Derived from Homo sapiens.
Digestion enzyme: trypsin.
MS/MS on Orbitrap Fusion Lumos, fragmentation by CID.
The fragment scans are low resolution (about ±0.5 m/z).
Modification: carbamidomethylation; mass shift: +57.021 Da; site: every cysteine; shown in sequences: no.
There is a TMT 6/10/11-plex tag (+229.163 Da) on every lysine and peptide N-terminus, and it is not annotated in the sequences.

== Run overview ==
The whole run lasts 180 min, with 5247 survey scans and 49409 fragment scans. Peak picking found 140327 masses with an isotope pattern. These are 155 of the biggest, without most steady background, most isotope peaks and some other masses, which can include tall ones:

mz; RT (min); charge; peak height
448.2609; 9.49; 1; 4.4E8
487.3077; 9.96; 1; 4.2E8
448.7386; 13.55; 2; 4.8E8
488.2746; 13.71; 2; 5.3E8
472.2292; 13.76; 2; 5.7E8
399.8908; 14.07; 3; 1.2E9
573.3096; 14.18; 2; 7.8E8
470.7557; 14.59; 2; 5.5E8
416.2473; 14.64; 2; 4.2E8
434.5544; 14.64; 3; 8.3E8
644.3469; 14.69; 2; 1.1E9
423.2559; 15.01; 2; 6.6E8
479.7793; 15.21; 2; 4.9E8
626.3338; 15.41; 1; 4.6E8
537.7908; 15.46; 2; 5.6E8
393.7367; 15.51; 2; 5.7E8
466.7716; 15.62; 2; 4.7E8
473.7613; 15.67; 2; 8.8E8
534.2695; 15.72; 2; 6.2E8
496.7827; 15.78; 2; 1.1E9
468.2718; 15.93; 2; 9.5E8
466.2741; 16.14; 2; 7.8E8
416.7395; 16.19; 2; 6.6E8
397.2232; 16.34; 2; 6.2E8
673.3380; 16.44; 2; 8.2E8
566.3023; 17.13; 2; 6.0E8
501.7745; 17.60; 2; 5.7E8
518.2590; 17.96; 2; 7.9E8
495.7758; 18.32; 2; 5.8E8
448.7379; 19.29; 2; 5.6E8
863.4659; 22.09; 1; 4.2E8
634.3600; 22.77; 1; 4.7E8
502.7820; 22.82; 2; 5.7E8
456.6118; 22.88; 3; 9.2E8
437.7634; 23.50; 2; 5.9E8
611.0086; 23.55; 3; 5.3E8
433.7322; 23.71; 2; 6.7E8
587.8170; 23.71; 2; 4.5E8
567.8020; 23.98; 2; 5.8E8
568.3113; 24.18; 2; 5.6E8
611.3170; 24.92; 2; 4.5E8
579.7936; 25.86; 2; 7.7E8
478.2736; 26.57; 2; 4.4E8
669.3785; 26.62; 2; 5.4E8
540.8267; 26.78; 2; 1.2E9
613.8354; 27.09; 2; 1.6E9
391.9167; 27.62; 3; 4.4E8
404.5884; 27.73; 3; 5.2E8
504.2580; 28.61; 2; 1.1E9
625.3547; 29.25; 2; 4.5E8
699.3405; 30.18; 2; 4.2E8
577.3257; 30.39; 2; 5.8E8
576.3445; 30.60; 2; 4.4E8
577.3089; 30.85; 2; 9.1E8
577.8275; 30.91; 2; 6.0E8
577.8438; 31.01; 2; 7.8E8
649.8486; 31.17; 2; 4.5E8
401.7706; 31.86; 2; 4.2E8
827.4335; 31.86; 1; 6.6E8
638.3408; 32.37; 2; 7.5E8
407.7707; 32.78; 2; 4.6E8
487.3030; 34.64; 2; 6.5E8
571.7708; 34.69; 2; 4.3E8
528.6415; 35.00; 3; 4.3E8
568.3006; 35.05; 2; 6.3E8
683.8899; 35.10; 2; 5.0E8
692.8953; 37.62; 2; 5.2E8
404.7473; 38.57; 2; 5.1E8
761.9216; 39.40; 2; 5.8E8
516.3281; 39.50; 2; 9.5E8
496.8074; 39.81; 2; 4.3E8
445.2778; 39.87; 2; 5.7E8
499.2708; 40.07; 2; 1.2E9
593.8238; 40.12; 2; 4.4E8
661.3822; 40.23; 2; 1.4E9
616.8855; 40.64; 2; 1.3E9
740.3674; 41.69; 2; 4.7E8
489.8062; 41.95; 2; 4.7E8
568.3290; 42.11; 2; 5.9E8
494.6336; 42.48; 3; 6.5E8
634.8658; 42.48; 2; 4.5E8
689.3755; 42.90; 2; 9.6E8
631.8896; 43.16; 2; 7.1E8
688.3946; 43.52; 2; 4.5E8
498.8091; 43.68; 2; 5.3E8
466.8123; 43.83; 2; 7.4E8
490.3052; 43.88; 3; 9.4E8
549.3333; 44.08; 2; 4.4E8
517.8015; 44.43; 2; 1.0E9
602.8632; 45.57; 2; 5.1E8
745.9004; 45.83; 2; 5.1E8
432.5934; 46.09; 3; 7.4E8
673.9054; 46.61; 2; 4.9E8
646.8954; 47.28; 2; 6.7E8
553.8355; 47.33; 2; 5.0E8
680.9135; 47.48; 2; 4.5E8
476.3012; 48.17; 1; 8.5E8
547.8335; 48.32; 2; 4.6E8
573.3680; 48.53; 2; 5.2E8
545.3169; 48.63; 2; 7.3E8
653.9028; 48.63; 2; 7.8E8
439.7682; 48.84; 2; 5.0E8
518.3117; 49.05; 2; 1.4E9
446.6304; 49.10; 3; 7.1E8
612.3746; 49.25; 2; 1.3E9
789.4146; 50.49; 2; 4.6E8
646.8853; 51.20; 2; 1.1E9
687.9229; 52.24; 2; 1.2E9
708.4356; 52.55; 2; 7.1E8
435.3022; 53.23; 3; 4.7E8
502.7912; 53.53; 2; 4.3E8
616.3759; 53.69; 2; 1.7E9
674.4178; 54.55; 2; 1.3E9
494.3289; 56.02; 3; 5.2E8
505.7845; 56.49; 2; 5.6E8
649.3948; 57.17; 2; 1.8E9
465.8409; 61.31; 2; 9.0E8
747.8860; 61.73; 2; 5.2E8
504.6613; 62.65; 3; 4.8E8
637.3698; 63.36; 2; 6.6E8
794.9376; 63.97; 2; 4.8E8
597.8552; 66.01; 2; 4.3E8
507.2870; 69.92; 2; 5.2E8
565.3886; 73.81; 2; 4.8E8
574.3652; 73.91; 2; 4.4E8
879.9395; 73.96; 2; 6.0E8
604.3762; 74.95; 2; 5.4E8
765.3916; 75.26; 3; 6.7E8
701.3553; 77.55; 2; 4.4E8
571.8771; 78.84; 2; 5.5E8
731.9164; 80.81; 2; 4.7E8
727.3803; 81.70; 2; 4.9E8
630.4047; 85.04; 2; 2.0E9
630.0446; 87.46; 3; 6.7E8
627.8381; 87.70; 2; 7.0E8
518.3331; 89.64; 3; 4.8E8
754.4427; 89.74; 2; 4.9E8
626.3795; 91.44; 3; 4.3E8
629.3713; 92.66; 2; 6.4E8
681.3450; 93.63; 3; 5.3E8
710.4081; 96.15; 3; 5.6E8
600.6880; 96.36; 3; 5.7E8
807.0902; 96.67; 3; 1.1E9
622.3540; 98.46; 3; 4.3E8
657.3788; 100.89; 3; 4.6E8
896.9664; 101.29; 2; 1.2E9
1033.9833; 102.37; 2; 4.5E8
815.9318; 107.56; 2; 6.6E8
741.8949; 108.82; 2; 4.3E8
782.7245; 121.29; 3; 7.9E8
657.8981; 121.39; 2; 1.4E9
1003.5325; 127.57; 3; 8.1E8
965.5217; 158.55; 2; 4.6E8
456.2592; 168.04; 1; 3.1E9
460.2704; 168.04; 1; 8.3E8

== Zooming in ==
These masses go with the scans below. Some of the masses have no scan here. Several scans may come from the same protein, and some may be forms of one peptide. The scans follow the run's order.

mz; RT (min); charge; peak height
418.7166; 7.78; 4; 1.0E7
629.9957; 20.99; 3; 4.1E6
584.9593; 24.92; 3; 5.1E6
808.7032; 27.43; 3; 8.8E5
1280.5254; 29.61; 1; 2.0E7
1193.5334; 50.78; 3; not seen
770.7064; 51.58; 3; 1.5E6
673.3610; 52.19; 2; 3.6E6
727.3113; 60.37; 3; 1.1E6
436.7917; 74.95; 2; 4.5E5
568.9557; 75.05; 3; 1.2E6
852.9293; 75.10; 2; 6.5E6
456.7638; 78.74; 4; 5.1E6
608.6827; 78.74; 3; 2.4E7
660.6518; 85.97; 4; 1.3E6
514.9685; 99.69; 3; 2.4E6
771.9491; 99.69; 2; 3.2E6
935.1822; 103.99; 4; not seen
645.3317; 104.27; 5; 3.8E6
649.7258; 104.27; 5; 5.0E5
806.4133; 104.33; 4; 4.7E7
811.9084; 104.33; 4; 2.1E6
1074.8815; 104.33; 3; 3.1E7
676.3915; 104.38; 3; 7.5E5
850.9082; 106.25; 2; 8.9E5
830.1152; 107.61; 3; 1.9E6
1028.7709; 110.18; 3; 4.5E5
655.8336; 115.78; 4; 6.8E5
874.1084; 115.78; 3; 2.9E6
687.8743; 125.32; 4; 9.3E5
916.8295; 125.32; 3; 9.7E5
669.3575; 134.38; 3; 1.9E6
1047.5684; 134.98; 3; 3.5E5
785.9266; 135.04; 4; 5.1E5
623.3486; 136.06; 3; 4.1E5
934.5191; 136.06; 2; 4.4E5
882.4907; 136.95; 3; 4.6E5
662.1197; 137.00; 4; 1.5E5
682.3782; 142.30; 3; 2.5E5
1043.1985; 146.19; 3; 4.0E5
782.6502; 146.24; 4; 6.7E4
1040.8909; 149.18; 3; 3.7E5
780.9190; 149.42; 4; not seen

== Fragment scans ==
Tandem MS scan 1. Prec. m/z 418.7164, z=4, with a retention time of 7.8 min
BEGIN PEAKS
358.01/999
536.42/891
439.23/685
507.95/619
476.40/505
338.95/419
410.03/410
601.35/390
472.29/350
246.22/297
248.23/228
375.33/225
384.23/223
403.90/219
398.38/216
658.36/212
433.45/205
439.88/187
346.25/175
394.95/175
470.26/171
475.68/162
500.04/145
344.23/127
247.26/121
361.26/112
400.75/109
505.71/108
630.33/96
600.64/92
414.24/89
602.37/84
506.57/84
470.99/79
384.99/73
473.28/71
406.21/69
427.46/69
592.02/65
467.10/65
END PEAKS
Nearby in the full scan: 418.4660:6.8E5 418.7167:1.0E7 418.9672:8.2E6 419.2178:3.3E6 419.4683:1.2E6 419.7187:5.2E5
ID: not identified

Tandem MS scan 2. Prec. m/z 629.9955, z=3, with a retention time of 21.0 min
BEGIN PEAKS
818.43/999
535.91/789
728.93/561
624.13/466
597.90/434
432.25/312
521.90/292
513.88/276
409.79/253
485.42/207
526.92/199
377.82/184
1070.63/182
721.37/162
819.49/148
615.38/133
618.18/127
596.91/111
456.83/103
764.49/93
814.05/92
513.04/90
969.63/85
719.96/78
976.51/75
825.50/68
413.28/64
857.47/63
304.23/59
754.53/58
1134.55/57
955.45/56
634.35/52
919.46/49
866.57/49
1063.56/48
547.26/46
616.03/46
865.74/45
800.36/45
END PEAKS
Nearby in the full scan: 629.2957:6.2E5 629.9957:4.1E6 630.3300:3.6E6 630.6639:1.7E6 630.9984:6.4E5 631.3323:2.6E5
ID: RAAPEASGTPSSDAVSR, probability 99%
Protein: Coronin-1A (CORO1A, P31146)
Peak assignments: b5++ at 377.82, y8++ at 409.79, b6++ at 413.28, y4 at 432.25, b7++ at 456.83, b8++ at 485.42, b9-H2O++ at 526.92, b9++ at 535.91, y5 at 547.26, p-H2O+++ at 624.13, y6 at 634.35, b13-H2O++ at 719.96, y7 at 721.37, b13++ at 728.93, b5 at 754.53, b14++ at 764.49, y8-H2O at 800.36, b15++ at 814.05, y8 at 818.43, y8 13C at 819.49, b6 at 825.50, b16++ at 857.47, y9 at 919.46, b8 at 969.63, y10 at 976.51, y11 at 1063.56, b9 at 1070.63, y12 at 1134.55

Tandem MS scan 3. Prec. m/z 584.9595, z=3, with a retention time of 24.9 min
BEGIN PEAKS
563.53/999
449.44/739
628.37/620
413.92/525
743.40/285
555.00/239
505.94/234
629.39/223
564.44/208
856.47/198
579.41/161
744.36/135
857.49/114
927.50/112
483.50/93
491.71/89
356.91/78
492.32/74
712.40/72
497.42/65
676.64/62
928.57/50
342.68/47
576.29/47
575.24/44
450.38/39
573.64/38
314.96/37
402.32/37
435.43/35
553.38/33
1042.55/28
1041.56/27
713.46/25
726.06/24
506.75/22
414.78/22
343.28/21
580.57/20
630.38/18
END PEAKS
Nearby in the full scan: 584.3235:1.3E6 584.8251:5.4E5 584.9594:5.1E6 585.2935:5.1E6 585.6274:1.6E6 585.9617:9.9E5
ID: QGCHNAIDPEVQR, probability 99%
Protein: Testin (TES, Q9UGI8)
Peak assignments: b4++ at 356.91, y3 at 402.32, b5++ at 413.92, b6++ at 449.44, b7++ at 505.94, b8++ at 563.53, b3 at 575.24, y5 at 628.37, y5 13C at 629.39, b4 at 712.40, b4 13C at 713.46, b11++ at 726.06, y6 at 743.40, y6 13C at 744.36, y7 at 856.47, y7 13C at 857.49, y8 at 927.50, y8 13C at 928.57, y9 at 1041.56

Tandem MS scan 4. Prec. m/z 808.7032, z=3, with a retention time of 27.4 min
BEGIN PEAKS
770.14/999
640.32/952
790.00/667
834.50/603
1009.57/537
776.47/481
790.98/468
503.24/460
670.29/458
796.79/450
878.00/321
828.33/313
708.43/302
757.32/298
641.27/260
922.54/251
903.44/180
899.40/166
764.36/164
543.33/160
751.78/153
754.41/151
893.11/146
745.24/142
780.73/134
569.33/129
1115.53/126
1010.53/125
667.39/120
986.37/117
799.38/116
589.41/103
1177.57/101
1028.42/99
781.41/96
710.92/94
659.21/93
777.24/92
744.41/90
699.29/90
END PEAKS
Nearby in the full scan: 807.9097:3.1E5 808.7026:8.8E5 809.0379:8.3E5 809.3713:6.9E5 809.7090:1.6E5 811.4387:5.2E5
ID: GGPGAAPGGASPASSSSAASS(ph)PSSGR, probability 80%
Protein: Krueppel-like factor 16 (KLF16, Q9BXK1), if the peptide is right
Peak assignments: y5 at 503.24, b5 at 569.33, b13++ at 589.41, b6 at 640.32, b6 13C at 641.27, b15-H2O++ at 667.39, y6 at 670.29, y15++ at 708.43, b16-H2O++ at 710.92, y16++ at 751.78, b17-H2O++ at 754.41, y7 at 757.32, p-H3PO4+++ at 776.47, b18-H2O++ at 790.00, b18++ at 799.38, y8 at 828.33, b19++ at 834.50, b20++ at 878.00, y20++ at 893.11, y9 at 899.40, b10 at 922.54, y10 at 986.37, b11 at 1009.57, b11 13C at 1010.53, b13 at 1177.57

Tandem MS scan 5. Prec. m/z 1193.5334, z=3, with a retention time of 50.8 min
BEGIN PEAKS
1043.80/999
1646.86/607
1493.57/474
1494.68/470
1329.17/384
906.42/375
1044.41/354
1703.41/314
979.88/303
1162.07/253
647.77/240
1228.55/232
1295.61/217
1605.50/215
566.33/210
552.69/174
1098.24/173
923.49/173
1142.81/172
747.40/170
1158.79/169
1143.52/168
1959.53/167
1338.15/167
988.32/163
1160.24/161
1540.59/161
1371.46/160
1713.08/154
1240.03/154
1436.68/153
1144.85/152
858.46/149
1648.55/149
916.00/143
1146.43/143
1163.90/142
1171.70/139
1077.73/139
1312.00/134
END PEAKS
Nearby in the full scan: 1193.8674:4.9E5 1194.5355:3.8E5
ID: AAEAHVDAHYYEQNEQPTGTCAACITGDNR, probability 60%
Protein: Adenosine kinase (ADK, P55263), if the peptide is right
Peak assignments: b9++ at 566.33, y14++ at 747.40, y8 at 906.42, b7 at 923.49, b15++ at 979.88, b16++ at 1043.80, b18++ or y20++ at 1142.81, b19-H2O++ at 1162.07, y12 at 1295.61, y14 at 1493.57, y14 13C at 1494.68

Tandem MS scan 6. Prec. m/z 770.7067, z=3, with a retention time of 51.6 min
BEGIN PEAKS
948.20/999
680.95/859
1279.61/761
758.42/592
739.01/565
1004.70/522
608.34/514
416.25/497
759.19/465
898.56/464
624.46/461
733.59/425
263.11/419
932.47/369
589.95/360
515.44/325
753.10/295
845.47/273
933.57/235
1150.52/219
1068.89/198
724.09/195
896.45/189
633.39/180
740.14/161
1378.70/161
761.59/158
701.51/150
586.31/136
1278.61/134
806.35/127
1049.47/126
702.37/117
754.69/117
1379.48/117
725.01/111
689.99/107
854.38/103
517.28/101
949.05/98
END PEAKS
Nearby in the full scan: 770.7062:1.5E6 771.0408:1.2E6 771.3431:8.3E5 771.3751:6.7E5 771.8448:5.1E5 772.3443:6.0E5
ID: SSGM(ox)PTDQESLSSGDAVLQR, probability 99%
Protein: A-kinase anchor protein 13 (AKAP13, Q12802)
Peak assignments: y3 at 416.25, y4 at 515.44, y5 at 586.31, b9++ at 589.95, b4 at 608.34, b10-H2O++ at 624.46, b10++ at 633.39, b11-H2O++ at 680.95, b11++ at 689.99, y6 at 701.51, b12++ at 733.59, y14++ at 753.10, y7 at 758.42, b6 at 806.35, y8 at 845.47, b16++ at 898.56, y9 at 932.47, y9 13C at 933.57, b17++ at 948.20, b18++ at 1004.70, b8 at 1049.47, b19++ at 1068.89, a9 at 1150.52, b11 at 1378.70

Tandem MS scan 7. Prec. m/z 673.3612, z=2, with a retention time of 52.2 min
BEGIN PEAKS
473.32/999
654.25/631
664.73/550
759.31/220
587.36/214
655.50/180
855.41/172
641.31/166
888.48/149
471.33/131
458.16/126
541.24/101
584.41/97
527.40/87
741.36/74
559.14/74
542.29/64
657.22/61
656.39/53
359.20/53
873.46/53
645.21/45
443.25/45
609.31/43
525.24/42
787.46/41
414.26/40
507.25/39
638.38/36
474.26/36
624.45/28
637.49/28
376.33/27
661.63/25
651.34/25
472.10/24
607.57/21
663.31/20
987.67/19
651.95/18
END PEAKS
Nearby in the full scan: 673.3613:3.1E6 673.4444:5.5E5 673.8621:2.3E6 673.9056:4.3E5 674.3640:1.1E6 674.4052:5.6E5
ID: unidentified

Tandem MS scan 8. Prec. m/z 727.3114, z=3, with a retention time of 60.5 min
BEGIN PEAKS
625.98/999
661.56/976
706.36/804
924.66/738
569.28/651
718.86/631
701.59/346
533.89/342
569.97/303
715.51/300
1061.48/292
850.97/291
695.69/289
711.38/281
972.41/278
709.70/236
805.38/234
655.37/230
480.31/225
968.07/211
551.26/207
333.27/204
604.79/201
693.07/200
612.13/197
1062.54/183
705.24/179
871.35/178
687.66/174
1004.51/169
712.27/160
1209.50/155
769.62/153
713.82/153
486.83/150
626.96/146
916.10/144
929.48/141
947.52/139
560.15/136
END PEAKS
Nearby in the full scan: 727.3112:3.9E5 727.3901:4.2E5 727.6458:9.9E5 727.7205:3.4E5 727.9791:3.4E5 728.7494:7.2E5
ID: EANEDESGFTCCAFSAR, probability 99%
Protein: DDB1- and CUL4-associated factor 1 (DCAF1, Q9Y4B6)
Peak assignments: y3 at 333.27, y4 at 480.31, y8++ at 486.83, y5 at 551.26, y9++ at 560.15, b9++ at 604.79, b4-H2O or b10++ at 655.37, y6 at 711.38, y6 13C at 712.27, b13++ at 850.97, y7 at 871.35, b14++ at 924.66, b15++ at 968.07, y8 at 972.41, b7 at 1004.51, b8 at 1061.48, b8 13C at 1062.54

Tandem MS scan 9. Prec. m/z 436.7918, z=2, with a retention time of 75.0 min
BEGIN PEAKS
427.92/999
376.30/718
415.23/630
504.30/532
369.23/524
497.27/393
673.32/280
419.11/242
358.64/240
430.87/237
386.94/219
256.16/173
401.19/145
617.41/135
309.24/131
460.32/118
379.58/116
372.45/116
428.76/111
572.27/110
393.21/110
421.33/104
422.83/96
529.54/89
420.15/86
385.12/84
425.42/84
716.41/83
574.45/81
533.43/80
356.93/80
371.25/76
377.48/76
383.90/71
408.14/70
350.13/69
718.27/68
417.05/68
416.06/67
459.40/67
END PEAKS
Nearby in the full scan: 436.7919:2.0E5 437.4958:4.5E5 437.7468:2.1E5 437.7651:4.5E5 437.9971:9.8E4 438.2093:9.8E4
ID: unknown

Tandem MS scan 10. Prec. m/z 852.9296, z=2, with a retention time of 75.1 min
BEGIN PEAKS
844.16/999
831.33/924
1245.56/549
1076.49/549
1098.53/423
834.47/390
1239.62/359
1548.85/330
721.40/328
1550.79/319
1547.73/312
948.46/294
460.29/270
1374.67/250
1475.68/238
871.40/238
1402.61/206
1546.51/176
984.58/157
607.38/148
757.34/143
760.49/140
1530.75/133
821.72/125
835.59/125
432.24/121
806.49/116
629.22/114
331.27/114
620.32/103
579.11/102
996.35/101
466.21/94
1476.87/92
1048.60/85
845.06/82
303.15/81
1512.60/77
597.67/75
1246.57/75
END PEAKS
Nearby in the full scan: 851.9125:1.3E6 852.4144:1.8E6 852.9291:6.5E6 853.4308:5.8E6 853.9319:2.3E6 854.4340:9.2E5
ID: TEFNLNQYYQR, probability 99%
Protein: Collagen alpha-1(XII) chain (COL12A1, Q99715)
Peak assignments: y2 at 303.15, b1 at 331.27, a2 at 432.24, b2 at 460.29, y3 at 466.21, b3 at 607.38, y4 at 629.22, b4 at 721.40, y5 at 757.34, a5 at 806.49, b5 at 834.47, b5 13C at 835.59, p-H2O++ at 844.16, y6 at 871.40, b6 at 948.46, y7 at 984.58, a7 at 1048.60, b7 at 1076.49, y8 at 1098.53, b8 at 1239.62, y9 at 1245.56, y9 13C at 1246.57, y10 at 1374.67, b9 at 1402.61, b10-H2O at 1512.60, b10 at 1530.75

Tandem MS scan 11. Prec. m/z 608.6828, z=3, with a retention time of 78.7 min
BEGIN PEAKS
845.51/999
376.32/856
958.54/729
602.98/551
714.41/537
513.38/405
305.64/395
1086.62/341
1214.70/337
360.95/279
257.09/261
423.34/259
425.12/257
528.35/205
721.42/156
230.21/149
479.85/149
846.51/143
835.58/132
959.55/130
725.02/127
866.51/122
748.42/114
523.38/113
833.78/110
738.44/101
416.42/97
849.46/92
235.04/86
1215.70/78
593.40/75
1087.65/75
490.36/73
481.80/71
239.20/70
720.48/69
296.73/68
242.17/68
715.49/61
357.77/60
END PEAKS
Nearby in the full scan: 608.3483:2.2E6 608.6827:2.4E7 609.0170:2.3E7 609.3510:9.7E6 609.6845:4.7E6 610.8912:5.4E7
ID: VAQWMIQQPHK, probability 99%
Protein: Adenosine kinase (ADK, P55263)
Peak assignments: y2++ at 257.09, y3++ at 305.64, b4++ at 357.77, y1 at 376.32, b5++ at 423.34, b6++ at 479.85, y6++ at 490.36, y2 at 513.38, b3 at 528.35, y3-NH3 at 593.40, p-H2O+++ at 602.98, b4 at 714.41, b4 13C at 715.49, y4-H2O at 720.48, y4-NH3 at 721.42, b10++ at 725.02, y4 at 738.44, y10++ at 748.42, b5 at 845.51, b5 13C at 846.51, y5-NH3 at 849.46, y5 at 866.51, b6 at 958.54, b6 13C at 959.55, b7 at 1086.62, b7 13C at 1087.65, b8 at 1214.70, b8 13C at 1215.70

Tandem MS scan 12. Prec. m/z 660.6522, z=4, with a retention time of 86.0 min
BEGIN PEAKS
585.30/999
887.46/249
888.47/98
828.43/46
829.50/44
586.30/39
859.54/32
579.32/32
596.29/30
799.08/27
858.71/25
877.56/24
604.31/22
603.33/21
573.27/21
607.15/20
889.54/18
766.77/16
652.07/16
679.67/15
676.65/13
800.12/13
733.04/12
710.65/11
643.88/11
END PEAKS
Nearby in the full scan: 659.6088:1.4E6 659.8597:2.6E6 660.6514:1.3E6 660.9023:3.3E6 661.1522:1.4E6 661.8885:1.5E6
ID: LTCAPDPSTVRPVAVLKK, probability 90%
Protein: Leukocyte receptor cluster member 8 (LENG8, Q96PV6)
Peak assignments: y12+++ at 585.30, b3 at 604.31, b6 at 887.46, b6 13C at 888.47

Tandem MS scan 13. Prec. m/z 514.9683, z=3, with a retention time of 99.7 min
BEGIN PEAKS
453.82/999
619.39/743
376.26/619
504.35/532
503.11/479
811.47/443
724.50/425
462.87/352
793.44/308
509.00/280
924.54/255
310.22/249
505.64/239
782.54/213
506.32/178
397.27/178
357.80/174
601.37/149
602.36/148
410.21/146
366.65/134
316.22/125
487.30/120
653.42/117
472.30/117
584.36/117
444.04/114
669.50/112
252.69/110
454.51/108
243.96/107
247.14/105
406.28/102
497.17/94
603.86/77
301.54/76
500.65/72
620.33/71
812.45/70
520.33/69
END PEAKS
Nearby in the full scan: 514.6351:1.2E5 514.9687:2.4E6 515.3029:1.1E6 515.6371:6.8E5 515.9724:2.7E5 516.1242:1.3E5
ID: YIFASLDQK, probability 99%
Protein: A-kinase anchor protein 13 (AKAP13, Q12802)
Peak assignments: y2++ at 252.69, y3++ at 310.22, y4-H2O++ at 357.80, y4++ at 366.65, y1 at 376.26, b5-H2O++ at 397.27, b5++ at 406.28, y5++ at 410.21, b6-H2O++ at 453.82, b6++ at 462.87, y2-NH3 at 487.30, y2 at 504.35, b2 at 506.32, p-H2O+++ at 509.00, b7++ at 520.33, b8++ at 584.36, y3-H2O at 601.37, y3 at 619.39, y3 13C at 620.33, b3 at 653.42, b4 at 724.50, b5-H2O at 793.44, b5 at 811.47, b5 13C at 812.45, b6 at 924.54

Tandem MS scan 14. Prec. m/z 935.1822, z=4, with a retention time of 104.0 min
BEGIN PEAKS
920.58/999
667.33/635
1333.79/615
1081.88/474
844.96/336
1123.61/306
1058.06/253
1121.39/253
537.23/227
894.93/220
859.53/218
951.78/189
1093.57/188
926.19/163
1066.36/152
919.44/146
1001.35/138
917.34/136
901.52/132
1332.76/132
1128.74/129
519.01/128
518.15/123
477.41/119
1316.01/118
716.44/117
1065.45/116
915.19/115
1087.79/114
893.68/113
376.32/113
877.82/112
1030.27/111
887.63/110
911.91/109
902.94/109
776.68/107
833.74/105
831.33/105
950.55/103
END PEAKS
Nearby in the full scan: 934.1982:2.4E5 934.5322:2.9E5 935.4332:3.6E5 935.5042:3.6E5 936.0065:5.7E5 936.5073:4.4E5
ID: TTHEEYESCLADSFSQAADEEEELSTATK via the M+1 peak, probability 90%
Protein: DNA endonuclease RBBP8 (RBBP8, Q99708)
Peak assignments: y1 at 376.32, y2 at 477.41, y12++ at 776.68, b12++ at 833.74, y15++ at 919.44, b14++ at 950.55, b16++ at 1058.06, b17++ at 1093.57, b21++ at 1316.01

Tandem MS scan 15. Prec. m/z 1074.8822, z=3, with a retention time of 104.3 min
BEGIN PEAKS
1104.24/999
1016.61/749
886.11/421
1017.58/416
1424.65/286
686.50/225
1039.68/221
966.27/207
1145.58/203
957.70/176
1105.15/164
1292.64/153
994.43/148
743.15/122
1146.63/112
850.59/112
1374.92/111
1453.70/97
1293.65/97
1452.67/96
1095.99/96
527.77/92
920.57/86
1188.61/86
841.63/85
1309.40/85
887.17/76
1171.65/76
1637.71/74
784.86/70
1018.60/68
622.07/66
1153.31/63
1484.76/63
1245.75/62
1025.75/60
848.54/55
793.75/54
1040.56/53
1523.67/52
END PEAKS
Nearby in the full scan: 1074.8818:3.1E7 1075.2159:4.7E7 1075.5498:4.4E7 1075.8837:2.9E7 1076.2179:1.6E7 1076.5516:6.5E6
ID: AYHEQLTVAEITNACFEPANQMVK, probability 99%
Protein: Tubulin alpha-1C chain (TUBA1C, Q9BQE3)
Peak assignments: b9++ at 622.07, b10++ at 686.50, b11++ at 743.15, b12++ at 793.75, b13-H2O++ at 841.63, y5 at 848.54, b13++ at 850.59, b14++ at 886.11, y22+++ at 920.57, b15++ at 966.27, y7 at 1016.61, y7 13C at 1017.58, b16++ at 1039.68, b17++ at 1104.24, y8 at 1145.58, y8 13C at 1146.63, b8 at 1171.65, y9 at 1292.64, y9 13C at 1293.65, b21++ at 1309.40, b22++ at 1374.92, b23++ at 1424.65, y10 at 1452.67, b11 at 1484.76, y11 at 1523.67, y12 at 1637.71

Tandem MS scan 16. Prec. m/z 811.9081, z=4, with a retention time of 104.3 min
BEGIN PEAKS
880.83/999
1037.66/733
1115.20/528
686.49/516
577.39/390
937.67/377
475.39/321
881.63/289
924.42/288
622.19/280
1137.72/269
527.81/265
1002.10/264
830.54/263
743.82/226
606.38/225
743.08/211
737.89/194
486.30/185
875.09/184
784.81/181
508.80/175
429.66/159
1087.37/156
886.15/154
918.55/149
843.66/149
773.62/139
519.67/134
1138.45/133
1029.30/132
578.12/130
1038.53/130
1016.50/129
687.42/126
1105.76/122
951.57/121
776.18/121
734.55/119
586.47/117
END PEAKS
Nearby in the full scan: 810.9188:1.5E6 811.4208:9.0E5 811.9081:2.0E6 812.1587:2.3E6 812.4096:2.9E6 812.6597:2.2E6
Against scan 15, the neutral mass is about 21.98 Da heavier. Shared peaks include that scan's b10++, b11++, b14++ and y7. Moved by the same mass, divided by the ion's charge: scan 15's b17++ to 1115.20.
ID: AYHEQLTVAEITNACFEPANQMVK with a sodium ion in place of a proton (+21.982 Da) (unlocalised), probability 90%
Protein: Tubulin alpha-1C chain (TUBA1C, Q9BQE3)
Peak assignments: b5++ at 429.66, y2 at 475.39, b6++ at 486.30, y7++ at 508.80, b8++ at 586.47, y3 at 606.38, b10++ at 686.49, y4 at 734.55, y10++ at 737.89, b11++ at 743.08, y11++ at 773.62, y12++ or y5-H2O at 830.54, y13++ at 880.83, b14++ at 886.15, y14++ at 937.67, y15++ at 1002.10, y7 at 1016.50, y16++ at 1037.66, y17++ at 1087.37, b17++ at 1115.20, y18++ at 1137.72

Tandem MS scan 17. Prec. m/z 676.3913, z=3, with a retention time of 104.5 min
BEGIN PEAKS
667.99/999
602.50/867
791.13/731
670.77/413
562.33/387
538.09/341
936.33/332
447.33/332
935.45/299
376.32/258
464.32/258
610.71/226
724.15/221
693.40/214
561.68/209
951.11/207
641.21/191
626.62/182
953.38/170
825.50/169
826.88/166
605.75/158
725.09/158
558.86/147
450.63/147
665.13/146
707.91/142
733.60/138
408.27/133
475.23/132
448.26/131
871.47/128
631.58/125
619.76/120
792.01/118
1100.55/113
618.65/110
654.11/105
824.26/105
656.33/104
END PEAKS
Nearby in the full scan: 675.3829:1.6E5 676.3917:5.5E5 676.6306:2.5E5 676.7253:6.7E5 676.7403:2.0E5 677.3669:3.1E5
ID: KVQIFEMMDAK, probability 99%
Protein: Serine/threonine-protein kinase Nek6 (NEK6, Q9HC98)
Peak assignments: y1 at 376.32, b3++ at 408.27, y2 at 447.33, y2 13C at 448.26, b4++ at 464.32, b5++ at 538.09, y3 at 562.33, b6++ at 602.50, b7++ at 667.99, p-H2O+++ at 670.77, y4 at 693.40, b8++ at 733.60, b9++ at 791.13, y6-H2O at 935.45, y6 at 953.38, y7 at 1100.55

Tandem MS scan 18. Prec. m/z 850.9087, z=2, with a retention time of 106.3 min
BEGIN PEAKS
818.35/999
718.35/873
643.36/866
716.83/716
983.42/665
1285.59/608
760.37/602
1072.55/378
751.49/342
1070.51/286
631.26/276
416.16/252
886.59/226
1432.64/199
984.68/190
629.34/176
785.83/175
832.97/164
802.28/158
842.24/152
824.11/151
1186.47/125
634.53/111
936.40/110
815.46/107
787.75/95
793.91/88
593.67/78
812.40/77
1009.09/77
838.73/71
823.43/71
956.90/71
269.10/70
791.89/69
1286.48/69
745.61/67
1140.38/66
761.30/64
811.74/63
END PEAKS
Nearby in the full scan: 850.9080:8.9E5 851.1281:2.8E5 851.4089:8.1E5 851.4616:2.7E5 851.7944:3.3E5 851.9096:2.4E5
ID: TNWSPAGENVFSY, probability 99%
Protein: Collagen alpha-1(XII) chain (COL12A1, Q99715)
Peak assignments: y2 at 269.10, y3 at 416.16, y5 at 629.34, b3 at 631.26, b4 at 718.35, b5 at 815.46, p-H2O++ at 842.24, b6 or y8 at 886.59, y9 at 983.42, y10 at 1070.51, b8 at 1072.55, b9 at 1186.47, b10 at 1285.59, b10 13C at 1286.48, b11 at 1432.64

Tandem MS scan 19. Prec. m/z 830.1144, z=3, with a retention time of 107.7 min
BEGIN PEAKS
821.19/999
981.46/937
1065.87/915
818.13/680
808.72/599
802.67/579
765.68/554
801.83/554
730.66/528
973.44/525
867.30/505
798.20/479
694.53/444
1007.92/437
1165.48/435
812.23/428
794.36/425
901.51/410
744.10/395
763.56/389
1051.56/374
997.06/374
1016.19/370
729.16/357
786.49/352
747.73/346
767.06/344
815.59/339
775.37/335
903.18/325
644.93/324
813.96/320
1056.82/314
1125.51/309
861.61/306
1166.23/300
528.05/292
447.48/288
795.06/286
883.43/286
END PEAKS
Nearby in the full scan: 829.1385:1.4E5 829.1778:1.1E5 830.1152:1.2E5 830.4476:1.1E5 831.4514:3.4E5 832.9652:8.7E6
ID: QLQELNVAYNGAGDTAALALAR, probability 60%
Protein: NLR family member X1 (NLRX1, Q86UT6), if the peptide is right
Peak assignments: b7++ at 528.05, b11++ at 730.66, y8 at 786.49, b13++ at 794.36, y9-H2O at 883.43, y9 at 901.51, b17++ at 973.44, b19++ or y21++ at 1065.87, b8 at 1125.51

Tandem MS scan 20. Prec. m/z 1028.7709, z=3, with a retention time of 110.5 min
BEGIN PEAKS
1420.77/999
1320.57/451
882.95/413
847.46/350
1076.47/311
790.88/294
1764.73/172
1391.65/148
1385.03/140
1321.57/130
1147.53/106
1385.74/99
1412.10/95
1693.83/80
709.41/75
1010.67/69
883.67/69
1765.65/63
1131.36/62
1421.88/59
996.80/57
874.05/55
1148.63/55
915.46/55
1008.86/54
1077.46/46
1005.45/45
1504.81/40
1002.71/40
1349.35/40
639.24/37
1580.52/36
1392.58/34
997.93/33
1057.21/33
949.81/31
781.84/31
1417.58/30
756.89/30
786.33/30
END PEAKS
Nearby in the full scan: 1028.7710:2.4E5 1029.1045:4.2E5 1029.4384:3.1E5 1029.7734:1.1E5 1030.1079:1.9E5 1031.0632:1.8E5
ID: DMYM(ox)ESEGGDGYLAPENGYLMEAAPE, probability 70%; or DM(ox)YMESEGGDGYLAPENGYLMEAAPE, probability 20%
Protein: U1 small nuclear ribonucleoprotein 70 kDa (SNRNP70, P08621)
Peak assignments, taking the likeliest candidate: b3 at 639.24, b4 at 786.33, b12++ at 790.88, b13++ at 847.46, b14-H2O++ at 874.05, b14++ at 882.95, b5 at 915.46, y10-H2O or y21-H2O++ at 1076.47, b7 at 1131.36, y12 at 1320.57, y12 13C at 1321.57, b23++ at 1385.03, y13 at 1391.65, y13 13C at 1392.58, b11 at 1417.58, b24++ at 1420.77, y14 at 1504.81, b12 at 1580.52, b13 at 1693.83, b14 at 1764.73, b14 13C at 1765.65

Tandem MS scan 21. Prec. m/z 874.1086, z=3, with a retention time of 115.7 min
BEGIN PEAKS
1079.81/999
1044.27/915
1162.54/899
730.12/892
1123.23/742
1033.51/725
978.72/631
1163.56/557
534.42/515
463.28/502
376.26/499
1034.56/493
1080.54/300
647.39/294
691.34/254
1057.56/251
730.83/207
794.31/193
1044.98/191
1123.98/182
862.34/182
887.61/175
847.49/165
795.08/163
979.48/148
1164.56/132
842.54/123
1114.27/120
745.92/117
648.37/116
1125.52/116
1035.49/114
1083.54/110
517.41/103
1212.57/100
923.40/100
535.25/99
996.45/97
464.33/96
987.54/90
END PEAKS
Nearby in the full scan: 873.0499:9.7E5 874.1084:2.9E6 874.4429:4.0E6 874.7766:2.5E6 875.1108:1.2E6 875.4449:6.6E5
ID: ENWCTIEPCPDAASLLASK, probability 90%
Protein: A-kinase anchor protein 13 (AKAP13, Q12802)
Peak assignments: y1 at 376.26, y2 at 463.28, y2 13C at 464.33, b6++ or y3-NH3 at 517.41, y3 at 534.42, y3 13C at 535.25, y4 at 647.39, y4 13C at 648.37, y12++ at 730.12, y13++ at 794.31, y6 at 847.49, b13++ at 887.61, b15-H2O++ at 978.72, b15++ at 987.54, b6 at 1033.51, b6 13C at 1034.56, b16++ at 1044.27, b17++ at 1079.81, b18-H2O++ at 1114.27, b18++ at 1123.23, b7 at 1162.54, b7 13C at 1163.56

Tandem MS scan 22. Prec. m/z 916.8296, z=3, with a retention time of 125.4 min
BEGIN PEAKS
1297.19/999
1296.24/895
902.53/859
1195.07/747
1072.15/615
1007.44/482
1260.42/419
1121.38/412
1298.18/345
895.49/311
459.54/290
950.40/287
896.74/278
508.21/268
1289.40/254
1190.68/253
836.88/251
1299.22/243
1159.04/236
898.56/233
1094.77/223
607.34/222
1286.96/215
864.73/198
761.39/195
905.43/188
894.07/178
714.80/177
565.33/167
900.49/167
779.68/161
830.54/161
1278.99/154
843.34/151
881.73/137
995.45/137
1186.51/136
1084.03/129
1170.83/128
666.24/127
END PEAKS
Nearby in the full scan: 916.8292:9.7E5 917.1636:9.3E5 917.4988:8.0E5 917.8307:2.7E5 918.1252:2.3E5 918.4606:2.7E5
ID: MFVELNNLLNTTPDRAEQGK, probability 99%
Protein: Elongator complex protein 6 (ELP6, Q0PNE2)
Peak assignments: y6++ at 459.54, b2 at 508.21, y8++ at 565.33, b3 at 607.34, y5 at 761.39, y13++ at 836.88, y6-NH3 at 900.49, y15++ at 950.40, y16++ at 1007.44, b17++ at 1094.77, y18++ at 1121.38, b18++ at 1159.04, b8 at 1190.68, y19++ at 1195.07

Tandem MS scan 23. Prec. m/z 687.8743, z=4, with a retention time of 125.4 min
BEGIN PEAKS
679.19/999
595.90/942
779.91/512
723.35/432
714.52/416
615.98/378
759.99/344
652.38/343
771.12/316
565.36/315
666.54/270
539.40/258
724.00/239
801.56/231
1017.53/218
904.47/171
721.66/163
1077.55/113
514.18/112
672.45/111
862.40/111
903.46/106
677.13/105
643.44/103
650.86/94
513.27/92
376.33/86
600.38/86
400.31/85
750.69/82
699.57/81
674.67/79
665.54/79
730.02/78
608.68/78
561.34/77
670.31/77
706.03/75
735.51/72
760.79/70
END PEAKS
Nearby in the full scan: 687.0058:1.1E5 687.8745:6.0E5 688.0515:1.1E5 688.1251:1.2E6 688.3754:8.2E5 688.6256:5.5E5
ID: MFVELNNLLNTTPDRAEQGK, probability 99%
Protein: Elongator complex protein 6 (ELP6, Q0PNE2)
Peak assignments: y1 at 376.33, b7++ at 539.40, y3 at 561.34, y8++ at 565.36, b8++ or y14+++ at 595.90, y9++ at 615.98, b9++ at 652.38, y10++ at 666.54, y4-H2O at 672.45, y11++ at 723.35, b11++ at 759.99, y12++ at 779.91, b12-H2O++ at 801.56, b7 at 1077.55

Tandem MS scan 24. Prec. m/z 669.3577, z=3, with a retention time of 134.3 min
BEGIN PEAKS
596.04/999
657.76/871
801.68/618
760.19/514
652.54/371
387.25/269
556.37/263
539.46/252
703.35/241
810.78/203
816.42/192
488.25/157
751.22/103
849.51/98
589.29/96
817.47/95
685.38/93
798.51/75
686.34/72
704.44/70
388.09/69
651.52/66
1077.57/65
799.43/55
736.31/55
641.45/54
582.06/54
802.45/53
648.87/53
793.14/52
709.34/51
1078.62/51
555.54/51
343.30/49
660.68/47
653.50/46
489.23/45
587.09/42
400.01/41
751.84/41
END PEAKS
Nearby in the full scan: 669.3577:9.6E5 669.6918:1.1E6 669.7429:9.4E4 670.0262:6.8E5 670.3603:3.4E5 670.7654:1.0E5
Compared with scan 23, the neutral mass is about 742.42 Da lighter. Recurring here: scan 23's b7, b7++, b9++ and b11++.
ID: MFVELNNLLNTTPDR, probability 99%
Protein: Elongator complex protein 6 (ELP6, Q0PNE2)
Peak assignments: y3 at 387.25, y3 13C at 388.09, y4 at 488.25, y4 13C at 489.23, b7++ at 539.46, y5 at 589.29, b8++ at 596.04, b9++ at 652.54, y6-H2O at 685.38, y6 at 703.35, y6 13C at 704.44, b10++ at 709.34, b4 at 736.31, b11++ at 760.19, y7-H2O at 798.51, b12-H2O++ at 801.68, b12++ at 810.78, y7 at 816.42, y7 13C at 817.47, b5 at 849.51, b7 at 1077.57, b7 13C at 1078.62

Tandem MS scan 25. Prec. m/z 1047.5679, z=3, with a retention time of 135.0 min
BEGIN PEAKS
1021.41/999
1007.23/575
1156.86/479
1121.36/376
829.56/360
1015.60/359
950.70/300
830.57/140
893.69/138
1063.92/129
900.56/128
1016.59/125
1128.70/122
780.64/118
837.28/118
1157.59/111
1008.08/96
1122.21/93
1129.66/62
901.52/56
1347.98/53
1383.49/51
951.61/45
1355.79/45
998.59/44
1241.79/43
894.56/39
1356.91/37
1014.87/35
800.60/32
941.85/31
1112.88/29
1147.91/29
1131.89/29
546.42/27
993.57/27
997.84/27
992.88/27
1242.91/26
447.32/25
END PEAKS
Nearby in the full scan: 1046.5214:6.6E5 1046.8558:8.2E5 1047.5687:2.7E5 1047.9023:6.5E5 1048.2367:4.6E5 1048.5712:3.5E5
ID: LTYAQHQEEDDLLNLIDAPSVVAK, probability 90%
Protein: Rhophilin-2 (RHPN2, Q8IUC4)
Peak assignments: y2 at 447.32, y3 at 546.42, b11++ at 780.64, y6 at 829.56, y6 13C at 830.57, b12++ at 837.28, b13++ at 893.69, y7 at 900.56, y7 13C at 901.52, b14++ at 950.70, b15++ at 1007.23, y8 at 1015.60, y8 13C at 1016.59, b16++ at 1063.92, b17++ at 1121.36, y9 at 1128.70, y9 13C at 1129.66, b18++ at 1156.86, y10 at 1241.79, y10 13C at 1242.91, b22++ at 1347.98, y11 at 1355.79, y11 13C at 1356.91, b23++ at 1383.49

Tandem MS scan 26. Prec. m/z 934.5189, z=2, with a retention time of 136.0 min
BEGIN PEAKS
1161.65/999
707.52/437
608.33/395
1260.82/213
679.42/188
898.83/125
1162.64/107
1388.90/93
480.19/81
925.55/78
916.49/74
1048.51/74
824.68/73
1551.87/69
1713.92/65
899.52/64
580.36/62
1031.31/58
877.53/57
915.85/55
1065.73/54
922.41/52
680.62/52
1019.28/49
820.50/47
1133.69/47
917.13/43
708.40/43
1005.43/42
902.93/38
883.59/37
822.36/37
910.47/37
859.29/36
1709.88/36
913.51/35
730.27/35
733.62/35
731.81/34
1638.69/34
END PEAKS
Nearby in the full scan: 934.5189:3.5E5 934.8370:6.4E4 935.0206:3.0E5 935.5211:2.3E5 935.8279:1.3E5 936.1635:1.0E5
ID: SYQVPMLAQLSVFR, probability 90%
Protein: Glia-derived nexin (SERPINE2, P07093)
Peak assignments: b2 at 480.19, a3 at 580.36, b3 at 608.33, a4 at 679.42, b4 at 707.52, b4 13C at 708.40, y7 at 820.50, y8-NH3 at 916.49, p-H2O++ at 925.55, b7 at 1048.51, y10 at 1161.65, y10 13C at 1162.64, y11 at 1260.82, y12 at 1388.90, y13 at 1551.87

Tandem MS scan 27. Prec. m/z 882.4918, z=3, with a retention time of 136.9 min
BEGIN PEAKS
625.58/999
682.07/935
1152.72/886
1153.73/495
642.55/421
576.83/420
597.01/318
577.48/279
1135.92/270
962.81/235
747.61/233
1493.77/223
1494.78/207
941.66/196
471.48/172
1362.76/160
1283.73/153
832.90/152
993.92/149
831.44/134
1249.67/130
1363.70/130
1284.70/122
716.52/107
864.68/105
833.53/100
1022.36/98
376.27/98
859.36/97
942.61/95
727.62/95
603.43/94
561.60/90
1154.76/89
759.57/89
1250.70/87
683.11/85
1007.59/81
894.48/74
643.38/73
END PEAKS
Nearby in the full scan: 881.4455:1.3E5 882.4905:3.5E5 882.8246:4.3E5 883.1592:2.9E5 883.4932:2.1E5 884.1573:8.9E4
ID: LDCIYLNAGIMPNPQLNIK, probability 99%
Protein: 3-keto-steroid reductase/17-beta-hydroxysteroid dehydrogenase 7 (HSD17B7, P56937)
Peak assignments: y1 at 376.27, y6++ at 471.48, y8++ at 576.83, b8++ at 597.01, y3 at 603.43, b9++ at 625.58, y9++ at 642.55, b10++ at 682.07, y4 at 716.52, y11++ at 727.62, b11++ at 747.61, b5 at 894.48, y6 at 941.66, y6 13C at 942.61, b6 at 1007.59, b16++ at 1022.36, b18++ at 1135.92, y8 at 1152.72, y8 13C at 1153.73, b9 at 1249.67, b9 13C at 1250.70, y9 at 1283.73, y9 13C at 1284.70, b10 at 1362.76, b10 13C at 1363.70, b11 at 1493.77, b11 13C at 1494.78

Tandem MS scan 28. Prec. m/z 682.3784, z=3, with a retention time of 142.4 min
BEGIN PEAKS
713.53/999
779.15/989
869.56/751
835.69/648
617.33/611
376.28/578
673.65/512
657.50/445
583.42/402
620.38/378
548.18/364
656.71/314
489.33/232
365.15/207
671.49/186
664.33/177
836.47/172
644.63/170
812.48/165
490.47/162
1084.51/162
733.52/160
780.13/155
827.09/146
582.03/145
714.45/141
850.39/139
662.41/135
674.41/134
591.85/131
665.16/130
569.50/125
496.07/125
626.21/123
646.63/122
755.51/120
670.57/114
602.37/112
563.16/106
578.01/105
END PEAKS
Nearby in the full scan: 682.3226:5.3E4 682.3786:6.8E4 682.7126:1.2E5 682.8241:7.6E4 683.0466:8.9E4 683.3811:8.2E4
ID: ENTYPFLAM(ox)IMLK, probability 90%
Protein: FAS-associated factor 2 (FAF2, Q96CS3)
Peak assignments: y1 at 376.28, y2 at 489.33, b7++ at 548.18, b8++ at 583.42, y3-H2O at 602.37, y3 at 620.38, b9++ at 656.71, b10++ at 713.53, y4 at 733.52, b11++ at 779.15, b12++ at 835.69

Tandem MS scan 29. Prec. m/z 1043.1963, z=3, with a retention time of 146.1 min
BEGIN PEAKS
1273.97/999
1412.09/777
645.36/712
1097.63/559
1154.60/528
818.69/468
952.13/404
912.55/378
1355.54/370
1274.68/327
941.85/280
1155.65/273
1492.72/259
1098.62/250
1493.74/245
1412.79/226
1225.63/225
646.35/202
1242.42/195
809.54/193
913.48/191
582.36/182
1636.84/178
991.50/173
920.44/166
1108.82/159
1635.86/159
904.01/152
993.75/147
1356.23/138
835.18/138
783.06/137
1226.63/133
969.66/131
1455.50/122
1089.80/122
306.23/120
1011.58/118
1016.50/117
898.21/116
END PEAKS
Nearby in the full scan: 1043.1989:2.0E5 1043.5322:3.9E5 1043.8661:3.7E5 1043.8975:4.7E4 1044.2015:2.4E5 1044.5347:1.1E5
ID: LGGGMPGLGQGPPTDAPAVDTAEQVYISSL, probability 90%
Protein: 26S proteasome non-ATPase regulatory subunit 14 (PSMD14, O00487)
Peak assignments: y3 at 306.23, y5 at 582.36, b5 at 645.36, b5 13C at 646.35, b15++ at 783.06, y7 at 809.54, b16++ at 818.69, b8 at 912.55, b8 13C at 913.48, y8-H2O at 920.44, b19++ at 952.13, b9 at 969.66, y9-H2O at 991.50, b10 at 1097.63, b10 13C at 1098.62, b11 at 1154.60, b11 13C at 1155.65, y11 at 1225.63, y11 13C at 1226.63, b25++ at 1273.97, b26++ at 1355.54, b27++ at 1412.09, b28++ at 1455.50, y14 at 1492.72, y14 13C at 1493.74, b16 at 1635.86, b16 13C at 1636.84

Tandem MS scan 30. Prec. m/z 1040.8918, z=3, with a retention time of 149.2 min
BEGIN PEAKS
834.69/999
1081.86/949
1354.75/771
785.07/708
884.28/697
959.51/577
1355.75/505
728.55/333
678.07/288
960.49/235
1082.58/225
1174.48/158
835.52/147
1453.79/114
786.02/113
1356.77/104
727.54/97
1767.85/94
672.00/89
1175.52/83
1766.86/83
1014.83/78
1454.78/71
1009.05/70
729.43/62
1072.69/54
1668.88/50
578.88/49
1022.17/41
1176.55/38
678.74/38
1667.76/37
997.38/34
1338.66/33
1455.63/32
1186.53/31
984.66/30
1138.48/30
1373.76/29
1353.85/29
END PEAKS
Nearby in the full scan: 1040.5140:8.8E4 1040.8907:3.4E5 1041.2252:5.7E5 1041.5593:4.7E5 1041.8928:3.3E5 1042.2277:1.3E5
ID: YELCDTYPALLVVPANIPDEELK, probability 90%
Protein: Phosphatidylinositol-3,5-bisphosphate 3-phosphatase MTMR2 (MTMR2, Q13614)
Peak assignments: b9++ at 672.00, y10++ at 678.07, y11++ at 727.54, b10++ at 728.55, b11++ at 785.07, b12++ at 834.69, b13++ at 884.28, y6 at 959.51, y6 13C at 960.49, b17++ at 1081.86, b7 at 1174.48, b7 13C at 1175.52, y8 at 1186.53, y10 at 1354.75, y10 13C at 1355.75, y11 at 1453.79, y11 13C at 1454.78, b12 at 1667.76, b13 at 1766.86, b13 13C at 1767.85

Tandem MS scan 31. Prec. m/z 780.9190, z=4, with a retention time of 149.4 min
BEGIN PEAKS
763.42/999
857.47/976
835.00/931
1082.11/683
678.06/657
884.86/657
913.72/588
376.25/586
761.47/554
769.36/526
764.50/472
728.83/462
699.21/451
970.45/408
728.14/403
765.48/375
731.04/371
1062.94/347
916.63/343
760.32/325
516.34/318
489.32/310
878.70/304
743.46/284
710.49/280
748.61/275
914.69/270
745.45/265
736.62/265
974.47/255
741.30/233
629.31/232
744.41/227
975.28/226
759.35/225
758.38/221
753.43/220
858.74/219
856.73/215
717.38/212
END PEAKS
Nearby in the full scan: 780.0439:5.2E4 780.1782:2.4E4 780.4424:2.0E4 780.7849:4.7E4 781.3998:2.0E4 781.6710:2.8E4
ID: YELCDTYPALLVVPANIPDEELK, probability 60%
Protein: Phosphatidylinositol-3,5-bisphosphate 3-phosphatase MTMR2 (MTMR2, Q13614), if the peptide is right
Peak assignments: y1 at 376.25, y2 at 489.32, y9++ at 629.31, y10++ at 678.06, y16++ at 974.47

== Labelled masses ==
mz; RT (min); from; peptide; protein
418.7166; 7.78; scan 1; no label; -
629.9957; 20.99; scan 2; RAAPEASGTPSSDAVSR; CORO1A
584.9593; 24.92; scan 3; QGCHNAIDPEVQR; TES
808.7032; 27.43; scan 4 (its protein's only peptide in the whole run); GGPGAAPGGASPASSSSAASS(ph)PSSGR (uncertain); KLF16, if the peptide is right (rests on one peptide)
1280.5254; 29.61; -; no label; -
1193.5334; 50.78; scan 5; AAEAHVDAHYYEQNEQPTGTCAACITGDNR (uncertain); ADK, if the peptide is right
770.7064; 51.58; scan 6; SSGM(ox)PTDQESLSSGDAVLQR; AKAP13
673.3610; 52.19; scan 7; no label; -
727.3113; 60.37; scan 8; EANEDESGFTCCAFSAR; DCAF1
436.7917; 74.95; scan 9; no label; -
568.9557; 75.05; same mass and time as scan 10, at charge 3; TEFNLNQYYQR; COL12A1
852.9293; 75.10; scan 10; TEFNLNQYYQR; COL12A1
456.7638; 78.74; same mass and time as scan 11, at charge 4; VAQWMIQQPHK; ADK
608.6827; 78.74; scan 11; VAQWMIQQPHK; ADK
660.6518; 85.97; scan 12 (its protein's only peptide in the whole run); LTCAPDPSTVRPVAVLKK; LENG8 (rests on one peptide)
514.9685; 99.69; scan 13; YIFASLDQK; AKAP13
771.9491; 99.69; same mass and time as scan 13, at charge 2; YIFASLDQK; AKAP13
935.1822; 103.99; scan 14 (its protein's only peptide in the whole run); TTHEEYESCLADSFSQAADEEEELSTATK via the M+1 peak; RBBP8 (rests on one peptide)
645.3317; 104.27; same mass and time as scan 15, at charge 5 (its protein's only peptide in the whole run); AYHEQLTVAEITNACFEPANQMVK; TUBA1C (rests on one peptide)
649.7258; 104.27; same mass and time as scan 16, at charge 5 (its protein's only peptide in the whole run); AYHEQLTVAEITNACFEPANQMVK plus a sodium ion in place of a proton (+21.982 Da), site not determined; TUBA1C (rests on one peptide)
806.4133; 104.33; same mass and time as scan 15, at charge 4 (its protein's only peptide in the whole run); AYHEQLTVAEITNACFEPANQMVK; TUBA1C (rests on one peptide)
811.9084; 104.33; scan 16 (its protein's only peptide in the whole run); AYHEQLTVAEITNACFEPANQMVK with a sodium ion in place of a proton (+21.982 Da); the site is not settled; TUBA1C (rests on one peptide)
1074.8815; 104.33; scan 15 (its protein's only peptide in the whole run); AYHEQLTVAEITNACFEPANQMVK; TUBA1C (rests on one peptide)
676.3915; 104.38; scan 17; KVQIFEMMDAK; NEK6
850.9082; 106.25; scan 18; TNWSPAGENVFSY; COL12A1
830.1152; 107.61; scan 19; QLQELNVAYNGAGDTAALALAR (uncertain); NLRX1, if the peptide is right
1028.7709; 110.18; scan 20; DMYM(ox)ESEGGDGYLAPENGYLMEAAPE (site uncertain); SNRNP70
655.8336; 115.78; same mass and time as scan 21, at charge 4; ENWCTIEPCPDAASLLASK; AKAP13
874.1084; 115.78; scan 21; ENWCTIEPCPDAASLLASK; AKAP13
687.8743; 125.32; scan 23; MFVELNNLLNTTPDRAEQGK; ELP6
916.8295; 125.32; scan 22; MFVELNNLLNTTPDRAEQGK; ELP6
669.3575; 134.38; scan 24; MFVELNNLLNTTPDR; ELP6
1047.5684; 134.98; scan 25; LTYAQHQEEDDLLNLIDAPSVVAK; RHPN2
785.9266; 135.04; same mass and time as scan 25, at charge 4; LTYAQHQEEDDLLNLIDAPSVVAK; RHPN2
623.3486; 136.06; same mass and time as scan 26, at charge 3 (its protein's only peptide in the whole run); SYQVPMLAQLSVFR; SERPINE2 (rests on one peptide)
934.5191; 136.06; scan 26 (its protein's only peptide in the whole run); SYQVPMLAQLSVFR; SERPINE2 (rests on one peptide)
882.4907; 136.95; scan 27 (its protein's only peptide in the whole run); LDCIYLNAGIMPNPQLNIK; HSD17B7 (rests on one peptide)
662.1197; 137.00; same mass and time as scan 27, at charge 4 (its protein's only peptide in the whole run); LDCIYLNAGIMPNPQLNIK; HSD17B7 (rests on one peptide)
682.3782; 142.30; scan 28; ENTYPFLAM(ox)IMLK; FAF2
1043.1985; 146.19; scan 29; LGGGMPGLGQGPPTDAPAVDTAEQVYISSL; PSMD14
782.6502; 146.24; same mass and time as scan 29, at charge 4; LGGGMPGLGQGPPTDAPAVDTAEQVYISSL; PSMD14
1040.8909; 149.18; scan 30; YELCDTYPALLVVPANIPDEELK; MTMR2
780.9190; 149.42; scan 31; YELCDTYPALLVVPANIPDEELK (uncertain); MTMR2, if the peptide is right

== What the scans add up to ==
- Scans 6, 13 and 21: 3 peptides of A-kinase anchor protein 13 (AKAP13, Q12802). These scans cover residues 429-448, 1391-1409 and 2269-2277 of its 2813 residues.
- Scans 10 and 18: 2 peptides of Collagen alpha-1(XII) chain (COL12A1, Q99715). These scans cover residues 190-200 and 650-662 of its 3063 residues.
- Scans 22, 23 and 24: 2 peptides of Elongator complex protein 6 (ELP6, Q0PNE2). These scans cover residues 1-20 of its 266 residues.